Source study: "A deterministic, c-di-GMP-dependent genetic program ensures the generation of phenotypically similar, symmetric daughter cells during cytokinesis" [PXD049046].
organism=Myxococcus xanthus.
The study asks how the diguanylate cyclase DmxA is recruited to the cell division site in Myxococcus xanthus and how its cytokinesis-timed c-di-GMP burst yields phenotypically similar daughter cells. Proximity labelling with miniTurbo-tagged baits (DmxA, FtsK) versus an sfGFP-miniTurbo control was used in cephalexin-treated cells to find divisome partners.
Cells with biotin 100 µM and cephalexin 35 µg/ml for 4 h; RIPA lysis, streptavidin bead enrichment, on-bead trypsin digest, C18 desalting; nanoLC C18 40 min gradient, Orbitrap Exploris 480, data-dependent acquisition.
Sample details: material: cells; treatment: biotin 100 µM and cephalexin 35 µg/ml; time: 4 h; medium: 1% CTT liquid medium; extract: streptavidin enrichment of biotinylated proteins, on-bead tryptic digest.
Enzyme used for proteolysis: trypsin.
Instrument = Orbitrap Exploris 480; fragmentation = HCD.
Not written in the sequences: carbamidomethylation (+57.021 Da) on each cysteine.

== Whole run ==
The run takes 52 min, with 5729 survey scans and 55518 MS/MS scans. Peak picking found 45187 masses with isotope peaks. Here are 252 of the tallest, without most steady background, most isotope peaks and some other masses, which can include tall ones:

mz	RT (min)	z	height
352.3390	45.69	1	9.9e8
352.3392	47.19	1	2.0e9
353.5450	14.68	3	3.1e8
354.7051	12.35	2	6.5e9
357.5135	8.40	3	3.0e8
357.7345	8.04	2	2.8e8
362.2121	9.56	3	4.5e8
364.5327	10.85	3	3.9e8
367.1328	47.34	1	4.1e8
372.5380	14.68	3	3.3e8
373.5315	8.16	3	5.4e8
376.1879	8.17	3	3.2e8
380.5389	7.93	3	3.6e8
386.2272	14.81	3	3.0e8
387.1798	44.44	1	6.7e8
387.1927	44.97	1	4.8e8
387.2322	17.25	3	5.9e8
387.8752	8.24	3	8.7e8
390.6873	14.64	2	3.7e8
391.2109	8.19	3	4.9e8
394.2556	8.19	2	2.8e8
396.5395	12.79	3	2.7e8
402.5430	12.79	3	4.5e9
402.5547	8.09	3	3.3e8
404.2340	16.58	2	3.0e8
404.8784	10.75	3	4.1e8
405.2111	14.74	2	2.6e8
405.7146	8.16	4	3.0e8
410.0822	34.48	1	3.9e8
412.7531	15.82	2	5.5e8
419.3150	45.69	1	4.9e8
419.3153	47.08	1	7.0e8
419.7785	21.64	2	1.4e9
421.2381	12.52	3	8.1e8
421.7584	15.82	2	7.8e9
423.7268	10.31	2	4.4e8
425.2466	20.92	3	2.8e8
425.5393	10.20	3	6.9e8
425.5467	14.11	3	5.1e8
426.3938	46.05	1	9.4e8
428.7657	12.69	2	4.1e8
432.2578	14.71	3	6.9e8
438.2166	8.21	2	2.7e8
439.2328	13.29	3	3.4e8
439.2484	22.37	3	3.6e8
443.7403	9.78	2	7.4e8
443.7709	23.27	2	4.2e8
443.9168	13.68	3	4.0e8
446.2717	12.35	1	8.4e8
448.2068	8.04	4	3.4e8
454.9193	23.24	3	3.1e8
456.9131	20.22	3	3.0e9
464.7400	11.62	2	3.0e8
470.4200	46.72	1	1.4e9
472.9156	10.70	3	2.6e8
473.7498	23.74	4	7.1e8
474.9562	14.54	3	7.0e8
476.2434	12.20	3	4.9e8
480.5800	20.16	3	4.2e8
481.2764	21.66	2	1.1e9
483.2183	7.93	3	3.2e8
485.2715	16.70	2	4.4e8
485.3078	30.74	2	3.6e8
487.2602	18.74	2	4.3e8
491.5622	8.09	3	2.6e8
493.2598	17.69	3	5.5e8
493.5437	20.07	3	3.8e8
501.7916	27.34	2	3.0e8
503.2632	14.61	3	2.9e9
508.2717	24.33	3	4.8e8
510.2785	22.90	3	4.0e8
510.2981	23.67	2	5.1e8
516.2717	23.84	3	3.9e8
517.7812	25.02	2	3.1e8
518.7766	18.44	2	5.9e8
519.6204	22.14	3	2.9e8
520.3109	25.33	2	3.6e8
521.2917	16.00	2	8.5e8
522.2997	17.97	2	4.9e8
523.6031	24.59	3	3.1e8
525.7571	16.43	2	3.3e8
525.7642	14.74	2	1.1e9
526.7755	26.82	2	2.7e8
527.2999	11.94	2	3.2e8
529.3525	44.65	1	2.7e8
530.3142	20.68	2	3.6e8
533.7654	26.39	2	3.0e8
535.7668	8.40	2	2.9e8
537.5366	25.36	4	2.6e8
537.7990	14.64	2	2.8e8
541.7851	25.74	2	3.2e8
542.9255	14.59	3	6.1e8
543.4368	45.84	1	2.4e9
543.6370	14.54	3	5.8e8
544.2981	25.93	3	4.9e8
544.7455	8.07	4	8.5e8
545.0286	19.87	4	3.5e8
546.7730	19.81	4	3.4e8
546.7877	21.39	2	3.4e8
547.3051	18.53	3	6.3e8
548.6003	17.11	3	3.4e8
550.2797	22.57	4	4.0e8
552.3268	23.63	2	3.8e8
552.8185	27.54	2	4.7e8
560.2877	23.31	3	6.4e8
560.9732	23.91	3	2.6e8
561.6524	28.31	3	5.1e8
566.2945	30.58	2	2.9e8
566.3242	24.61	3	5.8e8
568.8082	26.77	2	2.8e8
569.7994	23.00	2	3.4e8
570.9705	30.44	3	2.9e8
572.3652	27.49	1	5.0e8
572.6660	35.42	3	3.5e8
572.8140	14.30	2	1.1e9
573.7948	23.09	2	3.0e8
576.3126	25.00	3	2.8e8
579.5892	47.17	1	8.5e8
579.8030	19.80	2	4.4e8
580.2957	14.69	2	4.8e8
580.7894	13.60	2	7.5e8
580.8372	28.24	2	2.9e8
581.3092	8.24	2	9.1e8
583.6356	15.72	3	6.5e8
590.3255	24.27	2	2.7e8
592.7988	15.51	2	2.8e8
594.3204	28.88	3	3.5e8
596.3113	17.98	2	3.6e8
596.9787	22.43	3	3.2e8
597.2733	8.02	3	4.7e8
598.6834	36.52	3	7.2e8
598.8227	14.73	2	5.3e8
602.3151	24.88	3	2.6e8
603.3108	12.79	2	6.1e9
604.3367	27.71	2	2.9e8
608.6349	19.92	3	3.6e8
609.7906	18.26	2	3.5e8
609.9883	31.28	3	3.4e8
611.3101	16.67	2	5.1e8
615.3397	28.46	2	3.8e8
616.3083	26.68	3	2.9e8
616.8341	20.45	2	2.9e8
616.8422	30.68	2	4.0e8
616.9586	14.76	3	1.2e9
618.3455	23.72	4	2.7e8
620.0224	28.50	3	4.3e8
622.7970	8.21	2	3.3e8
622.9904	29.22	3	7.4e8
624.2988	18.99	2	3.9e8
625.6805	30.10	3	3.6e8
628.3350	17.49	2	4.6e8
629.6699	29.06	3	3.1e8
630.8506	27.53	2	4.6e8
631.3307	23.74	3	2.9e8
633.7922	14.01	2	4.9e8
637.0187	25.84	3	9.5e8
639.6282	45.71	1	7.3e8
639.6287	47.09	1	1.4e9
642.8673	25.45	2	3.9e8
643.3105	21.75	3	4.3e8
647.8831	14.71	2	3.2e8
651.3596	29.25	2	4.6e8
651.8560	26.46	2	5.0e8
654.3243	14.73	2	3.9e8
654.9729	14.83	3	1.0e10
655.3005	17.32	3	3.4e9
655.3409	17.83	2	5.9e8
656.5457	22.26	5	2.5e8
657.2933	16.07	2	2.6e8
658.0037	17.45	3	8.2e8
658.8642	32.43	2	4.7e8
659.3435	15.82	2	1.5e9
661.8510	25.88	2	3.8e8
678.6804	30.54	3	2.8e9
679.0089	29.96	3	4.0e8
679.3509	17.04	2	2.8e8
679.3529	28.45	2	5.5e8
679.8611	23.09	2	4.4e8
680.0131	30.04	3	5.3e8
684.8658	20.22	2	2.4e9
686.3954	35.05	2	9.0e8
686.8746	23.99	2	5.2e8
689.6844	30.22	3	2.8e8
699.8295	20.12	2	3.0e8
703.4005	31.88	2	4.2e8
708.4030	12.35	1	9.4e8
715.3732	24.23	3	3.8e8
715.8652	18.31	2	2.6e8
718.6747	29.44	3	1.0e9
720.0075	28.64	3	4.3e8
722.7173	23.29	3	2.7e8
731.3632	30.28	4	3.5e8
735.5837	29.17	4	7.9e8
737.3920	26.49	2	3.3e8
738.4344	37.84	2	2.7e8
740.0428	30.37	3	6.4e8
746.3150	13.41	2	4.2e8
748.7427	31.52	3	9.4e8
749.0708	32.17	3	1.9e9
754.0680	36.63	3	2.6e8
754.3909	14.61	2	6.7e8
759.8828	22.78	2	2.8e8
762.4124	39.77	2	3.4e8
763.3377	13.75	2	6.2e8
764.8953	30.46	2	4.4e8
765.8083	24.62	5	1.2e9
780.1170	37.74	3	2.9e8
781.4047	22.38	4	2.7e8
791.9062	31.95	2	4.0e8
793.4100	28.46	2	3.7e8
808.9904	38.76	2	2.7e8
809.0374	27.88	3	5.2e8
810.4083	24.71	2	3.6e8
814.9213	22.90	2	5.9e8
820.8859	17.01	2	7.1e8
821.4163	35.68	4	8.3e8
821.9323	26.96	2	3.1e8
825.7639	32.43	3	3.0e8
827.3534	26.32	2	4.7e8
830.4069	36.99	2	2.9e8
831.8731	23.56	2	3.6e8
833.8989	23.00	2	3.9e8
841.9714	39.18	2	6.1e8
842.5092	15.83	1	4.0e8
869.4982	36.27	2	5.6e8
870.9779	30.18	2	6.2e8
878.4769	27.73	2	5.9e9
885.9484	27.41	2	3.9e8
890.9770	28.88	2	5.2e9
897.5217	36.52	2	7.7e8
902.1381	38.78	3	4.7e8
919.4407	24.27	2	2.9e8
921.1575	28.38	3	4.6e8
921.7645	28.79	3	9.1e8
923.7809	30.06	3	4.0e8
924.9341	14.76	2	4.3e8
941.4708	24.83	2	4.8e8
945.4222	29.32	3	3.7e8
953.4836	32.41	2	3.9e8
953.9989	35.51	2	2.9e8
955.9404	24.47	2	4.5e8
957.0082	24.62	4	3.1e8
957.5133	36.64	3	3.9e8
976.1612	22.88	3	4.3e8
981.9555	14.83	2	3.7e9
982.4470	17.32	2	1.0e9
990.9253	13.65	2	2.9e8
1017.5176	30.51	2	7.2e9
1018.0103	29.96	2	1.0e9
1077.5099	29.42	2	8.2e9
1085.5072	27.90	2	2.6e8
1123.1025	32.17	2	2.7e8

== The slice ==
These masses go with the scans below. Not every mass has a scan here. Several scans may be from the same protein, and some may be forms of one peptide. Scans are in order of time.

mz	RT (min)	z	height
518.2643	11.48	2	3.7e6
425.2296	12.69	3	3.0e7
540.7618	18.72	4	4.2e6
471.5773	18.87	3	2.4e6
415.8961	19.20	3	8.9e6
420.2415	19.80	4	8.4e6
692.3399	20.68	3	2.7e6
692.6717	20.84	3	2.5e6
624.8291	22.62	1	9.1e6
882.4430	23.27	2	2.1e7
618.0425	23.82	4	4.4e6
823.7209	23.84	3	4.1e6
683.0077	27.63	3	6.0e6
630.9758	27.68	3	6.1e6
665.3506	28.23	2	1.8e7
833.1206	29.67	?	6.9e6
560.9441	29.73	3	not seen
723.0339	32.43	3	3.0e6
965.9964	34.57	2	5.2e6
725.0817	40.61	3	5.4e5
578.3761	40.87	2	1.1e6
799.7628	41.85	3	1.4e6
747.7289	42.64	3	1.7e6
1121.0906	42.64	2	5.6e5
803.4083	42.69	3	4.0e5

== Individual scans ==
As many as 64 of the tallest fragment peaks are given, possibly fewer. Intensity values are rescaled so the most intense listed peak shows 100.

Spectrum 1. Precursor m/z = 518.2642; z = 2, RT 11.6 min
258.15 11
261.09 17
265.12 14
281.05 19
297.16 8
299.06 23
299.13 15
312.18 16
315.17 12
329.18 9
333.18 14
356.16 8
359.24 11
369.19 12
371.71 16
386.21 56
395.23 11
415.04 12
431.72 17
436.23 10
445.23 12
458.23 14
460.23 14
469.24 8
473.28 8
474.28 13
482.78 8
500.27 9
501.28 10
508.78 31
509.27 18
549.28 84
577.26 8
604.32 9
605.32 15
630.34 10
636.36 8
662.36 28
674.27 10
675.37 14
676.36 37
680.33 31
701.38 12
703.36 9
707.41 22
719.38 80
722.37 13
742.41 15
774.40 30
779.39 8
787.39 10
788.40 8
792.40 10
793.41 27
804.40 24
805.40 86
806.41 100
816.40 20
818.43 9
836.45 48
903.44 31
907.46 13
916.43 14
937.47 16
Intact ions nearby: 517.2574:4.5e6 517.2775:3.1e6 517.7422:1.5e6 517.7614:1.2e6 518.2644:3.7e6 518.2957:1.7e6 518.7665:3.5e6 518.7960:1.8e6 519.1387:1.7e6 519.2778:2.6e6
Match: GATSGIYPNR (0.99)
Protein: Lipoprotein (MXAN_6574, Q1CY27)
Identified fragments:
| m/z | ion |
|---|---|
| 806.41 | y(7) |
| 549.28 | y(4) |
| 719.38 | y(6) |
| 386.21 | y(3) |
| 662.36 | y(5) |
| 299.13 | b(4)-H2O |
| 907.46 | y(8) |
| 445.23 | y(8)-H2O^2 |
| 369.19 | y(3)-NH3 |
| 258.15 | internal-SGI |
| 356.16 | b(5)-H2O |
| 788.40 | y(7)-H2O |
| 469.24 | b(6)-H2O |
Looks chimeric with: TQEAMNAIR/2 at m/z 517.26, with y(3) 359.24, y(4) 473.28, y(5) 604.32, y(7) 804.40

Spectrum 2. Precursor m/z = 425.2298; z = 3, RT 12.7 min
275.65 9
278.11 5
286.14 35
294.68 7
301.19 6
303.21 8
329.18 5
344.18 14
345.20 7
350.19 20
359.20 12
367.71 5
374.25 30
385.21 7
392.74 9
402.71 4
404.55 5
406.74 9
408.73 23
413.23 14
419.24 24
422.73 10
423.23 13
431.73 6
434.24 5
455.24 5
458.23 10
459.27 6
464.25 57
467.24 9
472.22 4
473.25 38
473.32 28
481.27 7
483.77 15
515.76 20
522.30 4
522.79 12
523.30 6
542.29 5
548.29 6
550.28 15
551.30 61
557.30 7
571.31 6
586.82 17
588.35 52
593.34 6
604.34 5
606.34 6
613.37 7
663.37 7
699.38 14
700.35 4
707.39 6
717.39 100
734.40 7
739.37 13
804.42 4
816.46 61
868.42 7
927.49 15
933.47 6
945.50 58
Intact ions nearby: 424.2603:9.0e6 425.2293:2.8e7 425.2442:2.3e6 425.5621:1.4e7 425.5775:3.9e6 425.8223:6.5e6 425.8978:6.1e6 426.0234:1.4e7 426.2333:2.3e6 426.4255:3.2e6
Match: TAGVEVEDVAKR (0.99)
Protein: Glycine dehydrogenase (decarboxylating) (gcvP, Q1D7X2)
Identified fragments:
| m/z | ion |
|---|---|
| 717.39 | y(6) |
| 551.30 | y(10)^2 |
| 816.46 | y(7) |
| 945.50 | y(8) |
| 464.25 | y(8)-H2O^2 |
| 588.35 | y(5) |
| 473.25 | y(8)^2 |
| 286.14 | internal-GVE |
| 374.25 | y(3) |
| 473.32 | y(4) |
| 408.73 | y(7)^2 |
| 350.19 | y(6)-H2O^2 |
| 586.82 | y(11)^2 |
| 550.28 | b(11)^2 |
| 927.49 | y(8)-H2O |
| 699.38 | y(6)-H2O |
| 522.79 | y(9)^2 |
| 359.20 | y(6)^2 |
| 458.23 | b(5) |
| 303.21 | y(2) |
| 557.30 | b(6) |
| 294.68 | y(5)^2 |
| 385.21 | internal-GVEV |
| 301.19 | a(4) |
| 329.18 | b(4) |
| 542.29 | y(10)-H2O^2 |
| 700.35 | y(6)-NH3 |

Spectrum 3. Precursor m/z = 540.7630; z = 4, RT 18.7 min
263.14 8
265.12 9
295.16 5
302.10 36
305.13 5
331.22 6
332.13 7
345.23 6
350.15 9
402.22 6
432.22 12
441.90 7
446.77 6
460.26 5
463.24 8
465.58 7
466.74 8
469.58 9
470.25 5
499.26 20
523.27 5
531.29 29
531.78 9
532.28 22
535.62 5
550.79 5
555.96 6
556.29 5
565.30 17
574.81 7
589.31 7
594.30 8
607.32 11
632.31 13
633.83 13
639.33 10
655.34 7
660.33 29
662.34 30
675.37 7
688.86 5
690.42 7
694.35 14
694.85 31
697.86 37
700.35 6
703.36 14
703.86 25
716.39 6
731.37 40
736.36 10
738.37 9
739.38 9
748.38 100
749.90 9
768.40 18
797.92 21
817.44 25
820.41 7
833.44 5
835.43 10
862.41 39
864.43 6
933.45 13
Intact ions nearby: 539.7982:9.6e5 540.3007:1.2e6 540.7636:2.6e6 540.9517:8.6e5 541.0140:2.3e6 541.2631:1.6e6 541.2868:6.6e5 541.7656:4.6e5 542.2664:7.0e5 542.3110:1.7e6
Match: TYDDAVTAGHGAALLDEERR (0.99)
Protein: von Willebrand factor type A domain protein (MXAN_0776, Q1DE81)
Identified fragments:
| m/z | ion |
|---|---|
| 748.38 | y(14)^2 |
| 697.86 | y(13)^2 |
| 302.10 | internal-DDA |
| 662.34 | y(12)^2 |
| 532.28 | y(15)^3 |
| 797.92 | y(15)^2 |
| 499.26 | y(14)^3 |
| 565.30 | y(10)^2 |
| 633.83 | y(11)^2 |
| 265.12 | b(2) |
| 739.38 | y(14)-H2O^2 |
| 594.30 | y(17)^3 |
| 465.58 | y(13)^3 |
| 441.90 | y(12)^3 |
| 589.31 | y(4) |
| 555.96 | y(16)^3 |
| 331.22 | y(2) |
| 295.16 | y(4)^2 |
| 688.86 | y(13)-H2O^2 |
| 833.44 | y(16)^2 |

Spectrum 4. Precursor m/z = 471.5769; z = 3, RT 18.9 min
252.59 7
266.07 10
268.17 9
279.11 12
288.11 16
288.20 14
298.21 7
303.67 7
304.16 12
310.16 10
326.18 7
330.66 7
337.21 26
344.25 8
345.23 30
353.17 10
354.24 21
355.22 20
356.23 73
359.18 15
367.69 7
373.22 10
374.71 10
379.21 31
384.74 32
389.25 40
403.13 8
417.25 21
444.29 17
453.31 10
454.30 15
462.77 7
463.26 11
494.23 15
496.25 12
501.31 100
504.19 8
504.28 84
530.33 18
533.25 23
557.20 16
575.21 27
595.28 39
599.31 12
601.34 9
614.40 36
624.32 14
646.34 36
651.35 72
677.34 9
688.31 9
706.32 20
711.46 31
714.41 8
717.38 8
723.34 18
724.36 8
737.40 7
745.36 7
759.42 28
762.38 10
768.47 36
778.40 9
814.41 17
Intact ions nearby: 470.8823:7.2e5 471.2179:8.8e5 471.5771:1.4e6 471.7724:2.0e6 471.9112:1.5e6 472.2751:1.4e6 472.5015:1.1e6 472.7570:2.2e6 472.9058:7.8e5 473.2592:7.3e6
Match: LKNDQYFDTLR (0.99)
Protein: Glycine dehydrogenase (decarboxylating) (gcvP, Q1D7X2)
Identified fragments:
| m/z | ion |
|---|---|
| 504.28 | y(4) |
| 356.23 | b(3) |
| 651.35 | y(5) |
| 389.25 | y(3) |
| 814.41 | y(6) |
| 288.20 | y(2) |
| 599.31 | b(5) |
| 353.17 | y(8)^3 |
| 762.38 | b(6) |
| 326.18 | y(5)^2 |
| 745.36 | b(6)-NH3 |
Looks chimeric with: SSGPLGVGLR/2 at m/z 471.77, with y(3) 345.23, y(4) 444.29, y(5) 501.31, y(6) 614.40, y(7) 711.46, y(8) 768.47

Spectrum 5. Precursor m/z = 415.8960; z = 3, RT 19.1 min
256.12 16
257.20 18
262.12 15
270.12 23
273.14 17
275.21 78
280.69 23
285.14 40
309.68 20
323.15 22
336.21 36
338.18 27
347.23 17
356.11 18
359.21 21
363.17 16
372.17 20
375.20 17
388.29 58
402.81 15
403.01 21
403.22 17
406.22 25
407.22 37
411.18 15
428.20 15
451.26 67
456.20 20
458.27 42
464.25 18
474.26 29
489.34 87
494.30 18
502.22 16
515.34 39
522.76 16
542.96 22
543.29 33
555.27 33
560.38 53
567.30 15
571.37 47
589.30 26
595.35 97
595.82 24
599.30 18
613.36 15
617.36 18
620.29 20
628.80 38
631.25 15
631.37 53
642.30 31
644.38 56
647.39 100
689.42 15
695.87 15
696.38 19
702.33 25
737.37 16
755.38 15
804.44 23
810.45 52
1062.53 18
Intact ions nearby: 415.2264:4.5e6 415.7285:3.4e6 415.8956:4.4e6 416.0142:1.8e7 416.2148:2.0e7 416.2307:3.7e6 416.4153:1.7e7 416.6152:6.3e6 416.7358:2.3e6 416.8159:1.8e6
Match: LNAHYPVLYR (0.99)
Protein: Glycine dehydrogenase (decarboxylating) (gcvP, Q1D7X2)
Identified fragments:
| m/z | ion |
|---|---|
| 647.39 | y(5) |
| 451.26 | y(3) |
| 810.45 | y(6) |
| 474.26 | y(7)^2 |
| 338.18 | y(2) |
| 599.30 | b(5) |
Looks chimeric with: MGNFHVSIKEEDEATLKK/5 at m/z 416.01, with y(2) 275.21, y(3) 388.29, y(4) 489.34, y(5) 560.38, y(6) 689.42, y(9) 1062.53

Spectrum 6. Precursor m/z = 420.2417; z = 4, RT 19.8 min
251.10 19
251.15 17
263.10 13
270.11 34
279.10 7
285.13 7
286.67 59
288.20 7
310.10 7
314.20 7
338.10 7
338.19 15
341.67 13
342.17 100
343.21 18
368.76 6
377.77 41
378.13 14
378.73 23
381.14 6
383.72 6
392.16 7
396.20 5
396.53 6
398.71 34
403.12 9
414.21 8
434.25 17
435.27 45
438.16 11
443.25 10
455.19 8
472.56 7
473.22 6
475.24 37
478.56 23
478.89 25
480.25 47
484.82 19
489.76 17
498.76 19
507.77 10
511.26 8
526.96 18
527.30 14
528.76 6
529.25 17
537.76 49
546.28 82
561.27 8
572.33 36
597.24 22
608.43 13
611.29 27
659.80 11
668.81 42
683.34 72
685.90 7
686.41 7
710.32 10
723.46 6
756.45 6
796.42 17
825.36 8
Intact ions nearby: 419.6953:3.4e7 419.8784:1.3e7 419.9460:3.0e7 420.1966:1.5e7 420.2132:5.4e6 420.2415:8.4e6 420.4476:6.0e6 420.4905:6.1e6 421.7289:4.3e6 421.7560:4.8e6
Match: VAHECIVDLRPLKK (0.90)
Protein: Glycine dehydrogenase (decarboxylating) (gcvP, Q1D7X2)
Identified fragments:
| m/z | ion |
|---|---|
| 435.27 | y(7)^2 |
| 377.77 | y(6)^2 |
| 597.24 | b(5) |
| 484.82 | y(8)^2 |
| 526.96 | y(13)^3 |
| 710.32 | b(6) |
| 685.90 | y(11)^2 |
| 396.20 | b(7)-H2O^2 |
Looks chimeric with: GQGPDFDYLHAHYR/4 at m/z 419.70, with b(5) 455.19, y(4) 546.28, y(5) 683.34, y(6) 796.42

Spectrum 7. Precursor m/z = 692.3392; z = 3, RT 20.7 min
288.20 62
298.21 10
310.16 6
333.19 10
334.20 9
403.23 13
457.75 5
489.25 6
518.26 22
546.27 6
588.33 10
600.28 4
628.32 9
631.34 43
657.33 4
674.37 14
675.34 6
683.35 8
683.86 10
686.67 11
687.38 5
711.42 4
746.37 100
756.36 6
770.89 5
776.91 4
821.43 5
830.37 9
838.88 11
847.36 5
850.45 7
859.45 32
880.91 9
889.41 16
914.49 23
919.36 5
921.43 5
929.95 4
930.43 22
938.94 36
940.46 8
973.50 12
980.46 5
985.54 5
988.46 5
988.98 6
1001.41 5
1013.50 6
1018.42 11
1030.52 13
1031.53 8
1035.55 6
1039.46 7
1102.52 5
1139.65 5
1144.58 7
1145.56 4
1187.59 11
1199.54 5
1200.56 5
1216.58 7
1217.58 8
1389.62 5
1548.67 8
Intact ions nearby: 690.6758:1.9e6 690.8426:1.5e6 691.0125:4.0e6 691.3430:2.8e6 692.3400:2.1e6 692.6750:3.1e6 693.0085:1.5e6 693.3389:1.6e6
Match: VVVTKCDENGNIDLDDLR (0.99)
Protein: Glycine dehydrogenase (decarboxylating) (gcvP, Q1D7X2)
Identified fragments:
| m/z | ion |
|---|---|
| 746.37 | y(6) |
| 288.20 | y(2) |
| 631.34 | y(5) |
| 938.94 | y(16)^2 |
| 859.45 | y(7) |
| 930.43 | y(16)-NH3^2 |
| 518.26 | y(4) |
| 889.41 | y(15)^2 |
| 1030.52 | y(9) |
| 403.23 | y(3) |
| 973.50 | y(8) |
| 838.88 | y(14)^2 |
| 686.67 | p-NH3^3 |
| 298.21 | b(3) |
| 830.37 | y(14)-NH3^2 |
| 1217.58 | b(11)+i |
| 1548.67 | y(13) |
| 1216.58 | b(11) |
| 1013.50 | y(9)-NH3 |
| 489.25 | internal-VTKC |
| 1102.52 | b(10) |
| 1199.54 | b(11)-NH3 |
| 600.28 | b(11)-NH3^2 |

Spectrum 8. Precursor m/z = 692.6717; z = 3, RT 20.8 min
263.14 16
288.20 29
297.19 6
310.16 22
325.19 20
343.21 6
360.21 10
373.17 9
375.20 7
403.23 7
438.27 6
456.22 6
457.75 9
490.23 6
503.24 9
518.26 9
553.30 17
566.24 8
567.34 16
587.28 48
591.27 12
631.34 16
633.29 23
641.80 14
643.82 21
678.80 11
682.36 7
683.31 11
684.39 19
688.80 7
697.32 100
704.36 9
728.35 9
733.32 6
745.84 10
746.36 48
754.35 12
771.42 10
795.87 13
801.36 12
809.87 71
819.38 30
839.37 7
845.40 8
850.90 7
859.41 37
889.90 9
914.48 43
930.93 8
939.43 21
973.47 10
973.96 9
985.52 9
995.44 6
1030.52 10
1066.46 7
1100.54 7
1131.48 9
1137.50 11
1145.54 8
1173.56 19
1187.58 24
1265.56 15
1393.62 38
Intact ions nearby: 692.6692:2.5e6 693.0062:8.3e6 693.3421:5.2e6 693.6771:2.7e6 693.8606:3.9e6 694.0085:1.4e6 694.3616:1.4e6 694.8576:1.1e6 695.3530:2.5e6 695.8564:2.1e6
Relative to scan 7, the neutral mass is about 1.00 Da heavier. The peaks in common include scan 7's y(2), y(3), y(4), y(5), y(6) and y(9). Shifted by that mass, divided by the ion's charge: scan 7's y(14)^2 to 839.37, y(15)^2 to 889.90, y(16)^2 to 939.43.
Match: VVVTKCDEN[Deamidated]GNIDLDDLR (0.98)
Protein: Glycine dehydrogenase (decarboxylating) (gcvP, Q1D7X2)
Identified fragments:
| m/z | ion |
|---|---|
| 746.36 | y(6) |
| 288.20 | y(2) |
| 939.43 | y(16)^2 |
| 631.34 | y(5) |
| 1030.52 | y(9) |
| 728.35 | y(6)-H2O |
| 889.90 | y(15)^2 |
| 518.26 | y(4) |
| 930.93 | y(16)-NH3^2 |
| 1145.54 | y(10) |
| 839.37 | y(14)^2 |
| 403.23 | y(3) |

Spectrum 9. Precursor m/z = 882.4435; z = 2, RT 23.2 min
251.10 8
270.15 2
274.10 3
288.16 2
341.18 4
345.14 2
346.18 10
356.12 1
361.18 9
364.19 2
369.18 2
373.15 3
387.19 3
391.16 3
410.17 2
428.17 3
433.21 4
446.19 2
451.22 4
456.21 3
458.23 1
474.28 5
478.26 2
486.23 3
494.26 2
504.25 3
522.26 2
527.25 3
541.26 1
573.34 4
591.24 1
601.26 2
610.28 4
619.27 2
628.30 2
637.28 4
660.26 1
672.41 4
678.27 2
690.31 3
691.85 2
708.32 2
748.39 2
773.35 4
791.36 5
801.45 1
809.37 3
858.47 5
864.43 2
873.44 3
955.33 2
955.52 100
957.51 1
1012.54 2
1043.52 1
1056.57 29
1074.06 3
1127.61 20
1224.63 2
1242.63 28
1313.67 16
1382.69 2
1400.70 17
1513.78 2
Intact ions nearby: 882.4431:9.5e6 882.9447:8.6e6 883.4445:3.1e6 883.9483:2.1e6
Match: YSLSADATPGEVVIGER (0.99)
Protein: Lipoprotein (MXAN_6574, Q1CY27)
Identified fragments:
| m/z | ion |
|---|---|
| 955.52 | y(9) |
| 1056.57 | y(10) |
| 1242.63 | y(12) |
| 1127.61 | y(11) |
| 1400.70 | y(14) |
| 1313.67 | y(13) |
| 346.18 | b(3)-H2O |
| 361.18 | y(3) |
| 251.10 | b(2) |
| 791.36 | b(8)-H2O |
| 858.47 | y(8) |
| 573.34 | y(5) |
| 672.41 | y(6) |
| 451.22 | b(4) |
| 433.21 | b(4)-H2O |
| 637.28 | b(6) |
| 809.37 | b(8) |
| 873.44 | p-H2O^2 |
| 387.19 | internal-LSAD |
| 690.31 | b(7)-H2O |
| 274.10 | internal-SAD |
| 504.25 | b(5)-H2O |
| 619.27 | b(6)-H2O |
| 270.15 | internal-ATP |
| 1224.63 | y(12)-H2O |
| 691.85 | y(14)-H2O^2 |
| 1382.69 | y(14)-H2O |
| 478.26 | y(9)^2 |
| 1513.78 | y(15) |
| 345.14 | internal-SADA |
| 288.16 | internal-SLS |
| 708.32 | b(7) |
| 522.26 | b(5) |
| 748.39 | y(15)-H2O^2 |
| 494.26 | a(5) |
| 364.19 | b(3) |
| 801.45 | y(7) |

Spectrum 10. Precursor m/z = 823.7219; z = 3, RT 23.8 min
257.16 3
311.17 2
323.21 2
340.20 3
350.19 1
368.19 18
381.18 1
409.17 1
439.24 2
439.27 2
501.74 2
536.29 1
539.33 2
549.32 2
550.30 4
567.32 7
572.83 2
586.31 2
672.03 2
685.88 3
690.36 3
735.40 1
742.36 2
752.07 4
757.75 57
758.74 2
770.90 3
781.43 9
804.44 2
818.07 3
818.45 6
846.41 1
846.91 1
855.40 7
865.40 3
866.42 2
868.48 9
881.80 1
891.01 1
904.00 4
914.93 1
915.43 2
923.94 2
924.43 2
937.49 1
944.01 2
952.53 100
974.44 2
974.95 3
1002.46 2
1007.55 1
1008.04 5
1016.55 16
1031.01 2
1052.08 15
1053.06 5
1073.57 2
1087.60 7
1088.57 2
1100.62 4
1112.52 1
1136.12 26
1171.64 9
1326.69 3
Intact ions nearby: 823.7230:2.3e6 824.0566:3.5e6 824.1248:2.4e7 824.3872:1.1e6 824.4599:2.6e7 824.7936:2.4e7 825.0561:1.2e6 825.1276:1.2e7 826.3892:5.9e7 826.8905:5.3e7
Match: SSAYLTHPVFNSYHSETEMLR (0.90)
Protein: Glycine dehydrogenase (decarboxylating) (gcvP, Q1D7X2)
Identified fragments:
| m/z | ion |
|---|---|
| 855.40 | y(14)^2 |
| 865.40 | y(7) |
| 974.95 | y(16)^2+i |
| 501.74 | y(8)^2 |
| 974.44 | y(16)^2 |
| 742.36 | b(7)-H2O |
| 915.43 | y(15)-NH3^2 |
| 1002.46 | y(8) |
| 1031.01 | y(17)^2 |
| 923.94 | y(15)^2 |
| 846.91 | y(14)-H2O^2+i |
| 381.18 | y(6)-NH3^2 |
| 846.41 | y(14)-H2O^2 |
| 409.17 | b(4) |
| 914.93 | y(15)-H2O^2 |
| 1112.52 | y(18)^2 |
Looks chimeric with: KAPAAQPAPGVRPEPTVLPLSSMR/3 at m/z 824.13, with b(5) 439.27, b(6) 567.32, y(6) 690.36, y(10) 1100.62

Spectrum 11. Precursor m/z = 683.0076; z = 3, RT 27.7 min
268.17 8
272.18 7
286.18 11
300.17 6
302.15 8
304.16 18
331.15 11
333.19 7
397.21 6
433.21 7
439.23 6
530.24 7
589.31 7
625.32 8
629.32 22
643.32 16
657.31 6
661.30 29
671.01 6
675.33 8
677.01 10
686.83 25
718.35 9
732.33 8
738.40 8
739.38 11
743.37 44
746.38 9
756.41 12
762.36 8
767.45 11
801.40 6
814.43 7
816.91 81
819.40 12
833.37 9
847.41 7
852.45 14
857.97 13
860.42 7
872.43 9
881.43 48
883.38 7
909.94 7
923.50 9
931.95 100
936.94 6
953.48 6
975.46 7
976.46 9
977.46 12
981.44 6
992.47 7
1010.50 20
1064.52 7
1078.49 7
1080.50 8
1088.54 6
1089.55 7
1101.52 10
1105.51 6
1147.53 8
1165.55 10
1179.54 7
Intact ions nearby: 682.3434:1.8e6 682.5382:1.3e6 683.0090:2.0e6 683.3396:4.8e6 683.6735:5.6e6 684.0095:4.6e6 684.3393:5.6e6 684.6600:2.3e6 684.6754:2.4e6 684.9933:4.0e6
Match: ALTEFLDRPELTPMEER (0.99)
Protein: ATP-dependent metalloprotease, FtsH family (MXAN_2898, Q1D8B4)
Identified fragments:
| m/z | ion |
|---|---|
| 931.95 | y(15)^2 |
| 816.91 | y(13)^2 |
| 881.43 | y(14)^2 |
| 743.37 | y(12)^2 |
| 661.30 | y(5) |
| 686.83 | y(11)^2 |
| 629.32 | y(10)^2 |
| 304.16 | y(2) |
| 331.15 | y(5)^2 |
| 286.18 | b(3) |
| 677.01 | p-H2O^3 |
| 1101.52 | y(9) |
| 872.43 | b(15)^2 |
| 268.17 | b(3)-H2O |
| 762.36 | y(6) |
| 433.21 | y(3) |
| 397.21 | b(4)-H2O |
| 936.94 | b(16)^2 |

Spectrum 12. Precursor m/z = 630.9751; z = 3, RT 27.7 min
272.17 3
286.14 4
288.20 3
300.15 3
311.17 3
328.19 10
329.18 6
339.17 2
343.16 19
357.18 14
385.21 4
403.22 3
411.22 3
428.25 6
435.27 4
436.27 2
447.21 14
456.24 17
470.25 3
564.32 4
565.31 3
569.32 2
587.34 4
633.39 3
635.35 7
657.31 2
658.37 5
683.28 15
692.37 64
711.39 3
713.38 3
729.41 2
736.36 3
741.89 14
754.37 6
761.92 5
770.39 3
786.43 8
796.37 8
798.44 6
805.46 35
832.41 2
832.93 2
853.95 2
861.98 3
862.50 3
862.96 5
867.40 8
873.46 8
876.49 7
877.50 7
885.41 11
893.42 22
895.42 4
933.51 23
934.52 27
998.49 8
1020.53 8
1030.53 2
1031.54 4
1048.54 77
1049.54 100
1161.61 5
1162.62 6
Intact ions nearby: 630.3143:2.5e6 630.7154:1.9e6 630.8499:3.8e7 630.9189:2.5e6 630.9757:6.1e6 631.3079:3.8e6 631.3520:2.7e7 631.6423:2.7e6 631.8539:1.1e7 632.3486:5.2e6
Match: DLSLTHSMIPLGSCTMK (0.90)
Protein: Glycine dehydrogenase (decarboxylating) (gcvP, Q1D7X2)
Identified fragments:
| m/z | ion |
|---|---|
| 893.42 | y(8) |
| 683.28 | y(6) |
| 447.21 | y(8)^2 |
| 885.41 | b(8) |
| 796.37 | y(7) |
| 867.40 | b(8)-H2O |
| 998.49 | b(9) |
| 754.37 | b(7) |
| 736.36 | b(7)-H2O |
| 411.22 | b(4)-H2O |
Looks chimeric with: VIDGAIGAEFLR/2 at m/z 630.85, with y(2) 288.20, b(3) 328.19, b(4) 385.21, b(5) 456.24, y(4) 564.32, y(5) 635.35, y(6) 692.37, y(7) 805.46, y(8) 876.49, y(9) 933.51, y(10) 1048.54

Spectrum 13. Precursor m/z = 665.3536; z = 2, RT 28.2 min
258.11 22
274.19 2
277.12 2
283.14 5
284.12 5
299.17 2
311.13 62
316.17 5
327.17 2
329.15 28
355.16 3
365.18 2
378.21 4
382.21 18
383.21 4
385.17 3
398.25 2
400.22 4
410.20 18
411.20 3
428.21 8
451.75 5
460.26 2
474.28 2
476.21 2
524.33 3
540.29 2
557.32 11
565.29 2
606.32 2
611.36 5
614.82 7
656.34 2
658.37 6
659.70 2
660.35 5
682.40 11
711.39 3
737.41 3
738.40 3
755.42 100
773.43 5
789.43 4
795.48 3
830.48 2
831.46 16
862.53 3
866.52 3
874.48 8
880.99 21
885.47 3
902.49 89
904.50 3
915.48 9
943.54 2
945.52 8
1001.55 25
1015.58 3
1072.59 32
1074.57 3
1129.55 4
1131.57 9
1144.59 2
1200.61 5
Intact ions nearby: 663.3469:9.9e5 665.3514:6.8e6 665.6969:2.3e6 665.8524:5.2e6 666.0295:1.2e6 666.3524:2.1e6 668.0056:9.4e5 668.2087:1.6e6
Match: EQAVFPTPWVR (0.99)
Protein: Glycine dehydrogenase (decarboxylating) (gcvP, Q1D7X2)
Identified fragments:
| m/z | ion |
|---|---|
| 755.42 | y(6) |
| 902.49 | y(7) |
| 311.13 | b(3)-H2O |
| 1072.59 | y(9) |
| 329.15 | b(3) |
| 1001.55 | y(8) |
| 258.11 | b(2) |
| 410.20 | b(4)-H2O |
| 557.32 | y(4) |
| 428.21 | b(4) |
| 658.37 | y(5) |
| 451.75 | y(7)^2 |
| 400.22 | a(4) |
| 378.21 | y(6)^2 |
| 383.21 | internal-PWV |
| 737.41 | y(6)-H2O |
| 738.40 | y(6)-NH3 |
| 885.47 | y(7)-NH3 |
| 540.29 | y(4)-NH3 |
| 299.17 | internal-QAV |
| 656.34 | p-H2O^2 |
| 274.19 | y(2) |
Looks chimeric with: AYVGGRPELADALASHLVR/3 at m/z 665.70, with y(4) 524.33, y(5) 611.36, y(6) 682.40, y(7) 795.48, y(8) 866.52

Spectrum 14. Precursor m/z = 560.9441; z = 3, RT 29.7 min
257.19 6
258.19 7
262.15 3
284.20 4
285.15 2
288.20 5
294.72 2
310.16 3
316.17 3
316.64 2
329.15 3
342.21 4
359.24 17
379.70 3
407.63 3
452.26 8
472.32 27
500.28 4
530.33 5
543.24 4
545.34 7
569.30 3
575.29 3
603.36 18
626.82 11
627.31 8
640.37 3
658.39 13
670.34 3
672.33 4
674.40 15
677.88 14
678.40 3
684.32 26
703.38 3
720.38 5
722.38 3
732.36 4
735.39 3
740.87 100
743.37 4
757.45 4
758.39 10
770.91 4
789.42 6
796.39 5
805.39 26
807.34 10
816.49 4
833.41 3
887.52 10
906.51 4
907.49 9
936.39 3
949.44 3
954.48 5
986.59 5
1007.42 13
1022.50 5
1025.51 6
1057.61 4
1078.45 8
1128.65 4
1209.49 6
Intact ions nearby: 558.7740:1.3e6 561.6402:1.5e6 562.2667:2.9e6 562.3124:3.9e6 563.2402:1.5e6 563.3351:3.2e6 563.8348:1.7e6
Match: AELDRFCDAMIAIR (0.99)
Protein: Glycine dehydrogenase (decarboxylating) (gcvP, Q1D7X2)
Identified fragments:
| m/z | ion |
|---|---|
| 740.87 | y(12)^2 |
| 472.32 | y(4) |
| 805.39 | y(13)^2 |
| 684.32 | y(11)^2 |
| 603.36 | y(5) |
| 359.24 | y(3) |
| 674.40 | y(6) |
| 1007.42 | b(8) |
| 626.82 | y(10)^2 |
| 1078.45 | b(9) |
| 1209.49 | b(10) |
| 789.42 | y(7) |
| 796.39 | y(13)-H2O^2 |
| 288.20 | y(2) |
| 732.36 | b(6) |
| 342.21 | y(3)-NH3 |
| 316.17 | internal-AMI |

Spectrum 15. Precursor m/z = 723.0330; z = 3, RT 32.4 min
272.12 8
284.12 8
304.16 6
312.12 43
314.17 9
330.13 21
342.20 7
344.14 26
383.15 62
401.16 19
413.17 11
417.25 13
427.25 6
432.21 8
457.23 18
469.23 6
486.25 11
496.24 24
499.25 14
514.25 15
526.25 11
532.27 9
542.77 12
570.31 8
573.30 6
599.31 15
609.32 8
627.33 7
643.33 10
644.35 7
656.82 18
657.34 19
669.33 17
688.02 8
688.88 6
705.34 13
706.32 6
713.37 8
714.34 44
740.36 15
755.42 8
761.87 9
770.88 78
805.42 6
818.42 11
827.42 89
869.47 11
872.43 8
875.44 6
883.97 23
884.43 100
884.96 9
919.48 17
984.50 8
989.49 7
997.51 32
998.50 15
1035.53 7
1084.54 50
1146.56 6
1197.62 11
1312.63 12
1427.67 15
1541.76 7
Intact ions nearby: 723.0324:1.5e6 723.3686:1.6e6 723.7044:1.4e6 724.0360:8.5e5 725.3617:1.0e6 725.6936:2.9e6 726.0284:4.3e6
Match: EAEALLLDDLSLGSAHDLER (0.99)
Protein: ATP-dependent metalloprotease, FtsH family (MXAN_2898, Q1D8B4)
Identified fragments:
| m/z | ion |
|---|---|
| 884.43 | y(8) |
| 827.42 | y(15)^2 |
| 770.88 | y(14)^2 |
| 383.15 | b(4)-H2O |
| 1084.54 | y(10) |
| 714.34 | y(13)^2 |
| 312.12 | b(3)-H2O |
| 997.51 | y(9) |
| 344.14 | internal-LDD |
| 496.24 | b(5)-H2O |
| 883.97 | y(16)^2 |
| 330.13 | b(3) |
| 401.16 | b(4) |
| 457.23 | internal-LLDD |
| 656.82 | y(12)^2 |
| 669.33 | y(5) |
| 919.48 | y(17)^2 |
| 740.36 | y(6) |
| 1427.67 | y(13) |
| 599.31 | y(11)^2 |
| 514.25 | b(5) |
| 499.25 | y(9)^2 |
| 417.25 | y(3) |
| 705.34 | y(13)-H2O^2 |
| 542.77 | y(10)^2 |
| 1312.63 | y(12) |
| 818.42 | b(16)^2 |
| 1197.62 | y(11) |
| 486.25 | a(5) |
| 532.27 | y(4) |
| 314.17 | internal-EAL |
| 761.87 | y(14)-H2O^2 |
| 609.32 | b(6)-H2O |
| 272.12 | internal-AEA |
| 627.33 | b(6) |
| 342.20 | internal-LLD |
| 304.16 | y(2) |
| 875.44 | y(16)-NH3^2 |
| 427.25 | internal-EALL |

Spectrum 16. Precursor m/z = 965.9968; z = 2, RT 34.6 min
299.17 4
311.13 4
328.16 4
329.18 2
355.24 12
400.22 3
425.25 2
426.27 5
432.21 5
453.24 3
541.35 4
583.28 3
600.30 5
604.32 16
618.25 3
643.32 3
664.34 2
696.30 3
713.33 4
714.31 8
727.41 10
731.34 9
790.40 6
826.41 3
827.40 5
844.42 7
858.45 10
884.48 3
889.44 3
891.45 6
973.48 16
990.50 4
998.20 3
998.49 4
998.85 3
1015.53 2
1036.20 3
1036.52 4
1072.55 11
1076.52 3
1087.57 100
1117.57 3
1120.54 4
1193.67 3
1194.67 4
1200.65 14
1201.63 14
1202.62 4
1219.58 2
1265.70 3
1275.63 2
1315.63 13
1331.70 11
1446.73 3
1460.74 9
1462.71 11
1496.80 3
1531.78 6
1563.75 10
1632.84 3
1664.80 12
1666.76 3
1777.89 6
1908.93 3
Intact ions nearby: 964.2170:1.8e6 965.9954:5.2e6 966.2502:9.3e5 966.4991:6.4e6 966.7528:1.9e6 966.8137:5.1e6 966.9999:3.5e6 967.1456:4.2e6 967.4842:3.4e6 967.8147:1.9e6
Match: LNATAEMIPVTWPQFGR (0.99)
Protein: Glycine dehydrogenase (decarboxylating) (gcvP, Q1D7X2)
Identified fragments:
| m/z | ion |
|---|---|
| 1087.57 | y(9) |
| 604.32 | y(5) |
| 973.48 | y(8)-NH3 |
| 1200.65 | y(10) |
| 1331.70 | y(11) |
| 731.34 | b(7) |
| 1460.74 | y(12) |
| 714.31 | b(7)-NH3 |
| 844.42 | b(8) |
| 891.45 | y(7) |
| 790.40 | y(6) |
| 1531.78 | y(13) |
| 827.40 | b(8)-NH3 |
| 600.30 | b(6) |
| 299.17 | b(3) |
| 713.33 | b(7)-H2O |
| 826.41 | b(8)-H2O |
| 453.24 | b(5)-H2O |
| 400.22 | b(4) |

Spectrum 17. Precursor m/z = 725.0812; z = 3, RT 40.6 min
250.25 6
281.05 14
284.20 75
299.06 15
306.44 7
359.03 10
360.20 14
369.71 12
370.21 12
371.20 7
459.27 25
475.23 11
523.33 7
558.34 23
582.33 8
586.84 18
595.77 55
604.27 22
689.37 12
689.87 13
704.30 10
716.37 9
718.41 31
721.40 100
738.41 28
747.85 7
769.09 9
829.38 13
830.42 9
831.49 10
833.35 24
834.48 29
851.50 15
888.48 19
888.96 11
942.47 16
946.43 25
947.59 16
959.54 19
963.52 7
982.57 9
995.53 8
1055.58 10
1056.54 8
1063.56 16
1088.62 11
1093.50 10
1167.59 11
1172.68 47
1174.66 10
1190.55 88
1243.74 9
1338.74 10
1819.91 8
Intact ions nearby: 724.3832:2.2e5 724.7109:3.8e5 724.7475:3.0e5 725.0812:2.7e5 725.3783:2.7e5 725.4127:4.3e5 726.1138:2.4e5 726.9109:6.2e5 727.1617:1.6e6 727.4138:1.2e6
Match: unknown
Seems to contain ions of: QLVSVAASLIPFLENDDANR/3 at m/z 724.71, with y(3) 360.20, y(4) 475.23, y(6) 704.30, y(8) 946.43, y(10) 1190.55

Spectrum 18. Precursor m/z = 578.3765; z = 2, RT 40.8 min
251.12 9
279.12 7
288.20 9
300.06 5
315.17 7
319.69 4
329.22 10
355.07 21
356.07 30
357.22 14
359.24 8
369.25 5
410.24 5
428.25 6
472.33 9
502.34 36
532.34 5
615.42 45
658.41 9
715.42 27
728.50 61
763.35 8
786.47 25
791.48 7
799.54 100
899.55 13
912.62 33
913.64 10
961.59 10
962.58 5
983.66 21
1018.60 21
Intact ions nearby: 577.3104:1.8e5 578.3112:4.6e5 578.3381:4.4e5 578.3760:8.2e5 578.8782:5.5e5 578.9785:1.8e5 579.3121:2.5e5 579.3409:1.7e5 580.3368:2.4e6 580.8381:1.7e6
Match: ATALALLTLLR (0.99)
Protein: von Willebrand factor type A domain protein (MXAN_0776, Q1DE81)
Identified fragments:
| m/z | ion |
|---|---|
| 799.54 | y(7) |
| 728.50 | y(6) |
| 615.42 | y(5) |
| 502.34 | y(4) |
| 912.62 | y(8) |
| 983.66 | y(9) |
| 357.22 | b(4) |
| 329.22 | a(4) |
| 288.20 | y(2) |
| 428.25 | b(5) |
| 410.24 | b(5)-H2O |
| 369.25 | internal-ALAL |
Looks chimeric with: FMVAANEAIAGWLLAR/3 at m/z 578.31, with b(2) 279.12, y(3) 359.24, y(4) 472.33, y(6) 715.42, b(7) 763.35, y(7) 786.47

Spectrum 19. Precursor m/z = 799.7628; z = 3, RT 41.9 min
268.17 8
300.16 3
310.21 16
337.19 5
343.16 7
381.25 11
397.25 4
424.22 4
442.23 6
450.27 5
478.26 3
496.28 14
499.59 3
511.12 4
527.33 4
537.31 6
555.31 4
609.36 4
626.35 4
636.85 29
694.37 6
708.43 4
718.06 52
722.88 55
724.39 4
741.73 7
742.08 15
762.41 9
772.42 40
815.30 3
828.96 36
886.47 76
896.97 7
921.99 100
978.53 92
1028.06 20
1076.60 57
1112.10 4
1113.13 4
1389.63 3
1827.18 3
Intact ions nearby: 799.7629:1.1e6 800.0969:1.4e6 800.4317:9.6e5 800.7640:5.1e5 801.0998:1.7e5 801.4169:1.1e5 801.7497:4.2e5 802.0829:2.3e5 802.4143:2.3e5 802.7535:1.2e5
Match: SSAPVLADLVGDGVESAVSQALRR (0.90)
Protein: Glycine dehydrogenase (decarboxylating) (gcvP, Q1D7X2)
Identified fragments:
| m/z | ion |
|---|---|
| 921.99 | y(18)^2 |
| 978.53 | y(19)^2 |
| 886.47 | y(17)^2 |
| 1076.60 | y(21)^2 |
| 722.88 | y(14)^2 |
| 718.06 | y(21)^3 |
| 772.42 | y(15)^2 |
| 828.96 | y(16)^2 |
| 636.85 | y(12)^2 |
| 1028.06 | y(20)^2 |
| 310.21 | internal-PVL |
| 496.28 | internal-PVLAD |
| 381.25 | internal-APVL |
| 268.17 | internal-APV |
| 343.16 | b(4) |
| 694.37 | y(13)^2 |
| 442.23 | b(5) |
| 537.31 | b(6)-H2O |
| 555.31 | b(6) |
| 609.36 | internal-PVLADL |
| 424.22 | b(5)-H2O |
| 626.35 | b(7) |
| 300.16 | internal-LAD |

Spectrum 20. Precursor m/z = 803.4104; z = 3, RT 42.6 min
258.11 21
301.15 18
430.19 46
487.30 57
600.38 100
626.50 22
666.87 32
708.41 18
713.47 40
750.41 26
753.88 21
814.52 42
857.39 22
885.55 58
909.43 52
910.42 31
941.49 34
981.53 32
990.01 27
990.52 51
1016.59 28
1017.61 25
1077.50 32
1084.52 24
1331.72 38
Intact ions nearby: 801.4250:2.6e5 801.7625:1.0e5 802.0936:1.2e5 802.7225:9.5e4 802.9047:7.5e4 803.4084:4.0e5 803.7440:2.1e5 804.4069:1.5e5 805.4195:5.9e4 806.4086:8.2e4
Match: TAQEPPPGMPAPSMMATLIAQLR (0.99)
Protein: ATP-dependent metalloprotease, FtsH family (MXAN_2898, Q1D8B4)
Identified fragments:
| m/z | ion |
|---|---|
| 600.38 | y(5) |
| 885.55 | y(8) |
| 487.30 | y(4) |
| 909.43 | b(9) |
| 990.52 | y(19)^2+i |
| 430.19 | b(4) |
| 814.52 | y(7) |
| 713.47 | y(6) |
| 1331.72 | y(12) |
| 941.49 | y(18)^2 |
| 1077.50 | b(11) |
| 1016.59 | y(9) |
| 990.01 | y(19)^2 |
| 750.41 | y(14)^2 |
| 258.11 | internal-QE |
| 301.15 | b(3) |

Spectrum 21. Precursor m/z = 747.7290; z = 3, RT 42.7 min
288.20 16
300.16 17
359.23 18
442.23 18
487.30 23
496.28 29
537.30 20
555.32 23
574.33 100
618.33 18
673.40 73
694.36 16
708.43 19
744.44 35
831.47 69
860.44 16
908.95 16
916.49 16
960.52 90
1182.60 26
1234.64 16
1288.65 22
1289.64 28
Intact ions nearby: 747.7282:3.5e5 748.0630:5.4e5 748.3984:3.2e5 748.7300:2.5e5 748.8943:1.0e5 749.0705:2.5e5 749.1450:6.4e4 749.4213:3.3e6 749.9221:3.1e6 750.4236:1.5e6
Compared with scan 19, the neutral mass is about 156.10 Da lighter. Shared peaks include scan 19's b(5) and b(6). Shifted by that mass, divided by the ion's charge: that scan's y(15)^2 to 694.36 (y(14)^2 here).
Match: SSAPVLADLVGDGVESAVSQALR (0.99)
Protein: Glycine dehydrogenase (decarboxylating) (gcvP, Q1D7X2)
Identified fragments:
| m/z | ion |
|---|---|
| 574.33 | y(5) |
| 960.52 | y(9) |
| 673.40 | y(6) |
| 831.47 | y(8) |
| 744.44 | y(7) |
| 496.28 | internal-PVLAD |
| 1289.64 | y(13)+i |
| 1182.60 | b(13) |
| 555.32 | b(6) |
| 487.30 | y(4) |
| 1288.65 | y(13) |
| 537.30 | b(6)-H2O |
| 359.23 | y(3) |
| 442.23 | b(5) |
| 300.16 | internal-LAD |
| 694.36 | y(14)^2 |
| 288.20 | y(2) |

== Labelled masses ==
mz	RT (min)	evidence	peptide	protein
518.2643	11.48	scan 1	GATSGIYPNR	Lipoprotein (Q1CY27)
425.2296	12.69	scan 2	TAGVEVEDVAKR	gcvP
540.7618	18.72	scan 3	TYDDAVTAGHGAALLDEERR	von Willebrand factor type A domain protein (Q1DE81)
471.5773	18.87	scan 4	LKNDQYFDTLR	gcvP
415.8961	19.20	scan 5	LNAHYPVLYR	gcvP
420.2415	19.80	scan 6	VAHECIVDLRPLKK	gcvP
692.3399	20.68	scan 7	VVVTKCDENGNIDLDDLR	gcvP
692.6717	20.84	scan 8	VVVTKCDEN[Deamidated]GNIDLDDLR	gcvP
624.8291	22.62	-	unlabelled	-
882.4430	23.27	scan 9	YSLSADATPGEVVIGER	Lipoprotein (Q1CY27)
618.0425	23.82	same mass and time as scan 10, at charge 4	SSAYLTHPVFNSYHSETEMLR	gcvP
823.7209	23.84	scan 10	SSAYLTHPVFNSYHSETEMLR	gcvP
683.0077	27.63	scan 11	ALTEFLDRPELTPMEER	ATP-dependent metalloprotease, FtsH family (Q1D8B4)
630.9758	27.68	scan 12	DLSLTHSMIPLGSCTMK	gcvP
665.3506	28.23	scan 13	EQAVFPTPWVR	gcvP
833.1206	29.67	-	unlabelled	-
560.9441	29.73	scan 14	AELDRFCDAMIAIR	gcvP
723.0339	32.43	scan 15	EAEALLLDDLSLGSAHDLER	ATP-dependent metalloprotease, FtsH family (Q1D8B4)
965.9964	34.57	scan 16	LNATAEMIPVTWPQFGR	gcvP
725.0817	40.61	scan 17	unlabelled	-
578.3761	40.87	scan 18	ATALALLTLLR	von Willebrand factor type A domain protein (Q1DE81)
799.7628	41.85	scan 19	SSAPVLADLVGDGVESAVSQALRR	gcvP
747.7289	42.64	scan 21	SSAPVLADLVGDGVESAVSQALR	gcvP
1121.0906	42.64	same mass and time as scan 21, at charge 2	SSAPVLADLVGDGVESAVSQALR	gcvP
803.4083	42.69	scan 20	TAQEPPPGMPAPSMMATLIAQLR	ATP-dependent metalloprotease, FtsH family (Q1D8B4)

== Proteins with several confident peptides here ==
- Scans 1 and 9: 2 peptides of Lipoprotein (MXAN_6574, Q1CY27). These scans cover residues 263-272 and 455-471 of its 513 residues.
- Scans 2, 4, 5, 6, 7, 8, 10, 12, 13, 14, 16, 19 and 21: 12 peptides of Glycine dehydrogenase (decarboxylating) (gcvP, Q1D7X2). These scans cover residues 382-392, 449-493, 502-535, 622-639, 798-807, 813-838, 868-881 and 921-931 of its 971 residues.
- Scans 3 and 18: 2 peptides of von Willebrand factor type A domain protein (MXAN_0776, Q1DE81). These scans cover residues 87-106 and 765-775 of its 860 residues.
- Scans 11, 15 and 20: 3 peptides of ATP-dependent metalloprotease, FtsH family (MXAN_2898, Q1D8B4). These scans cover residues 75-97, 500-516 and 582-601 of its 706 residues.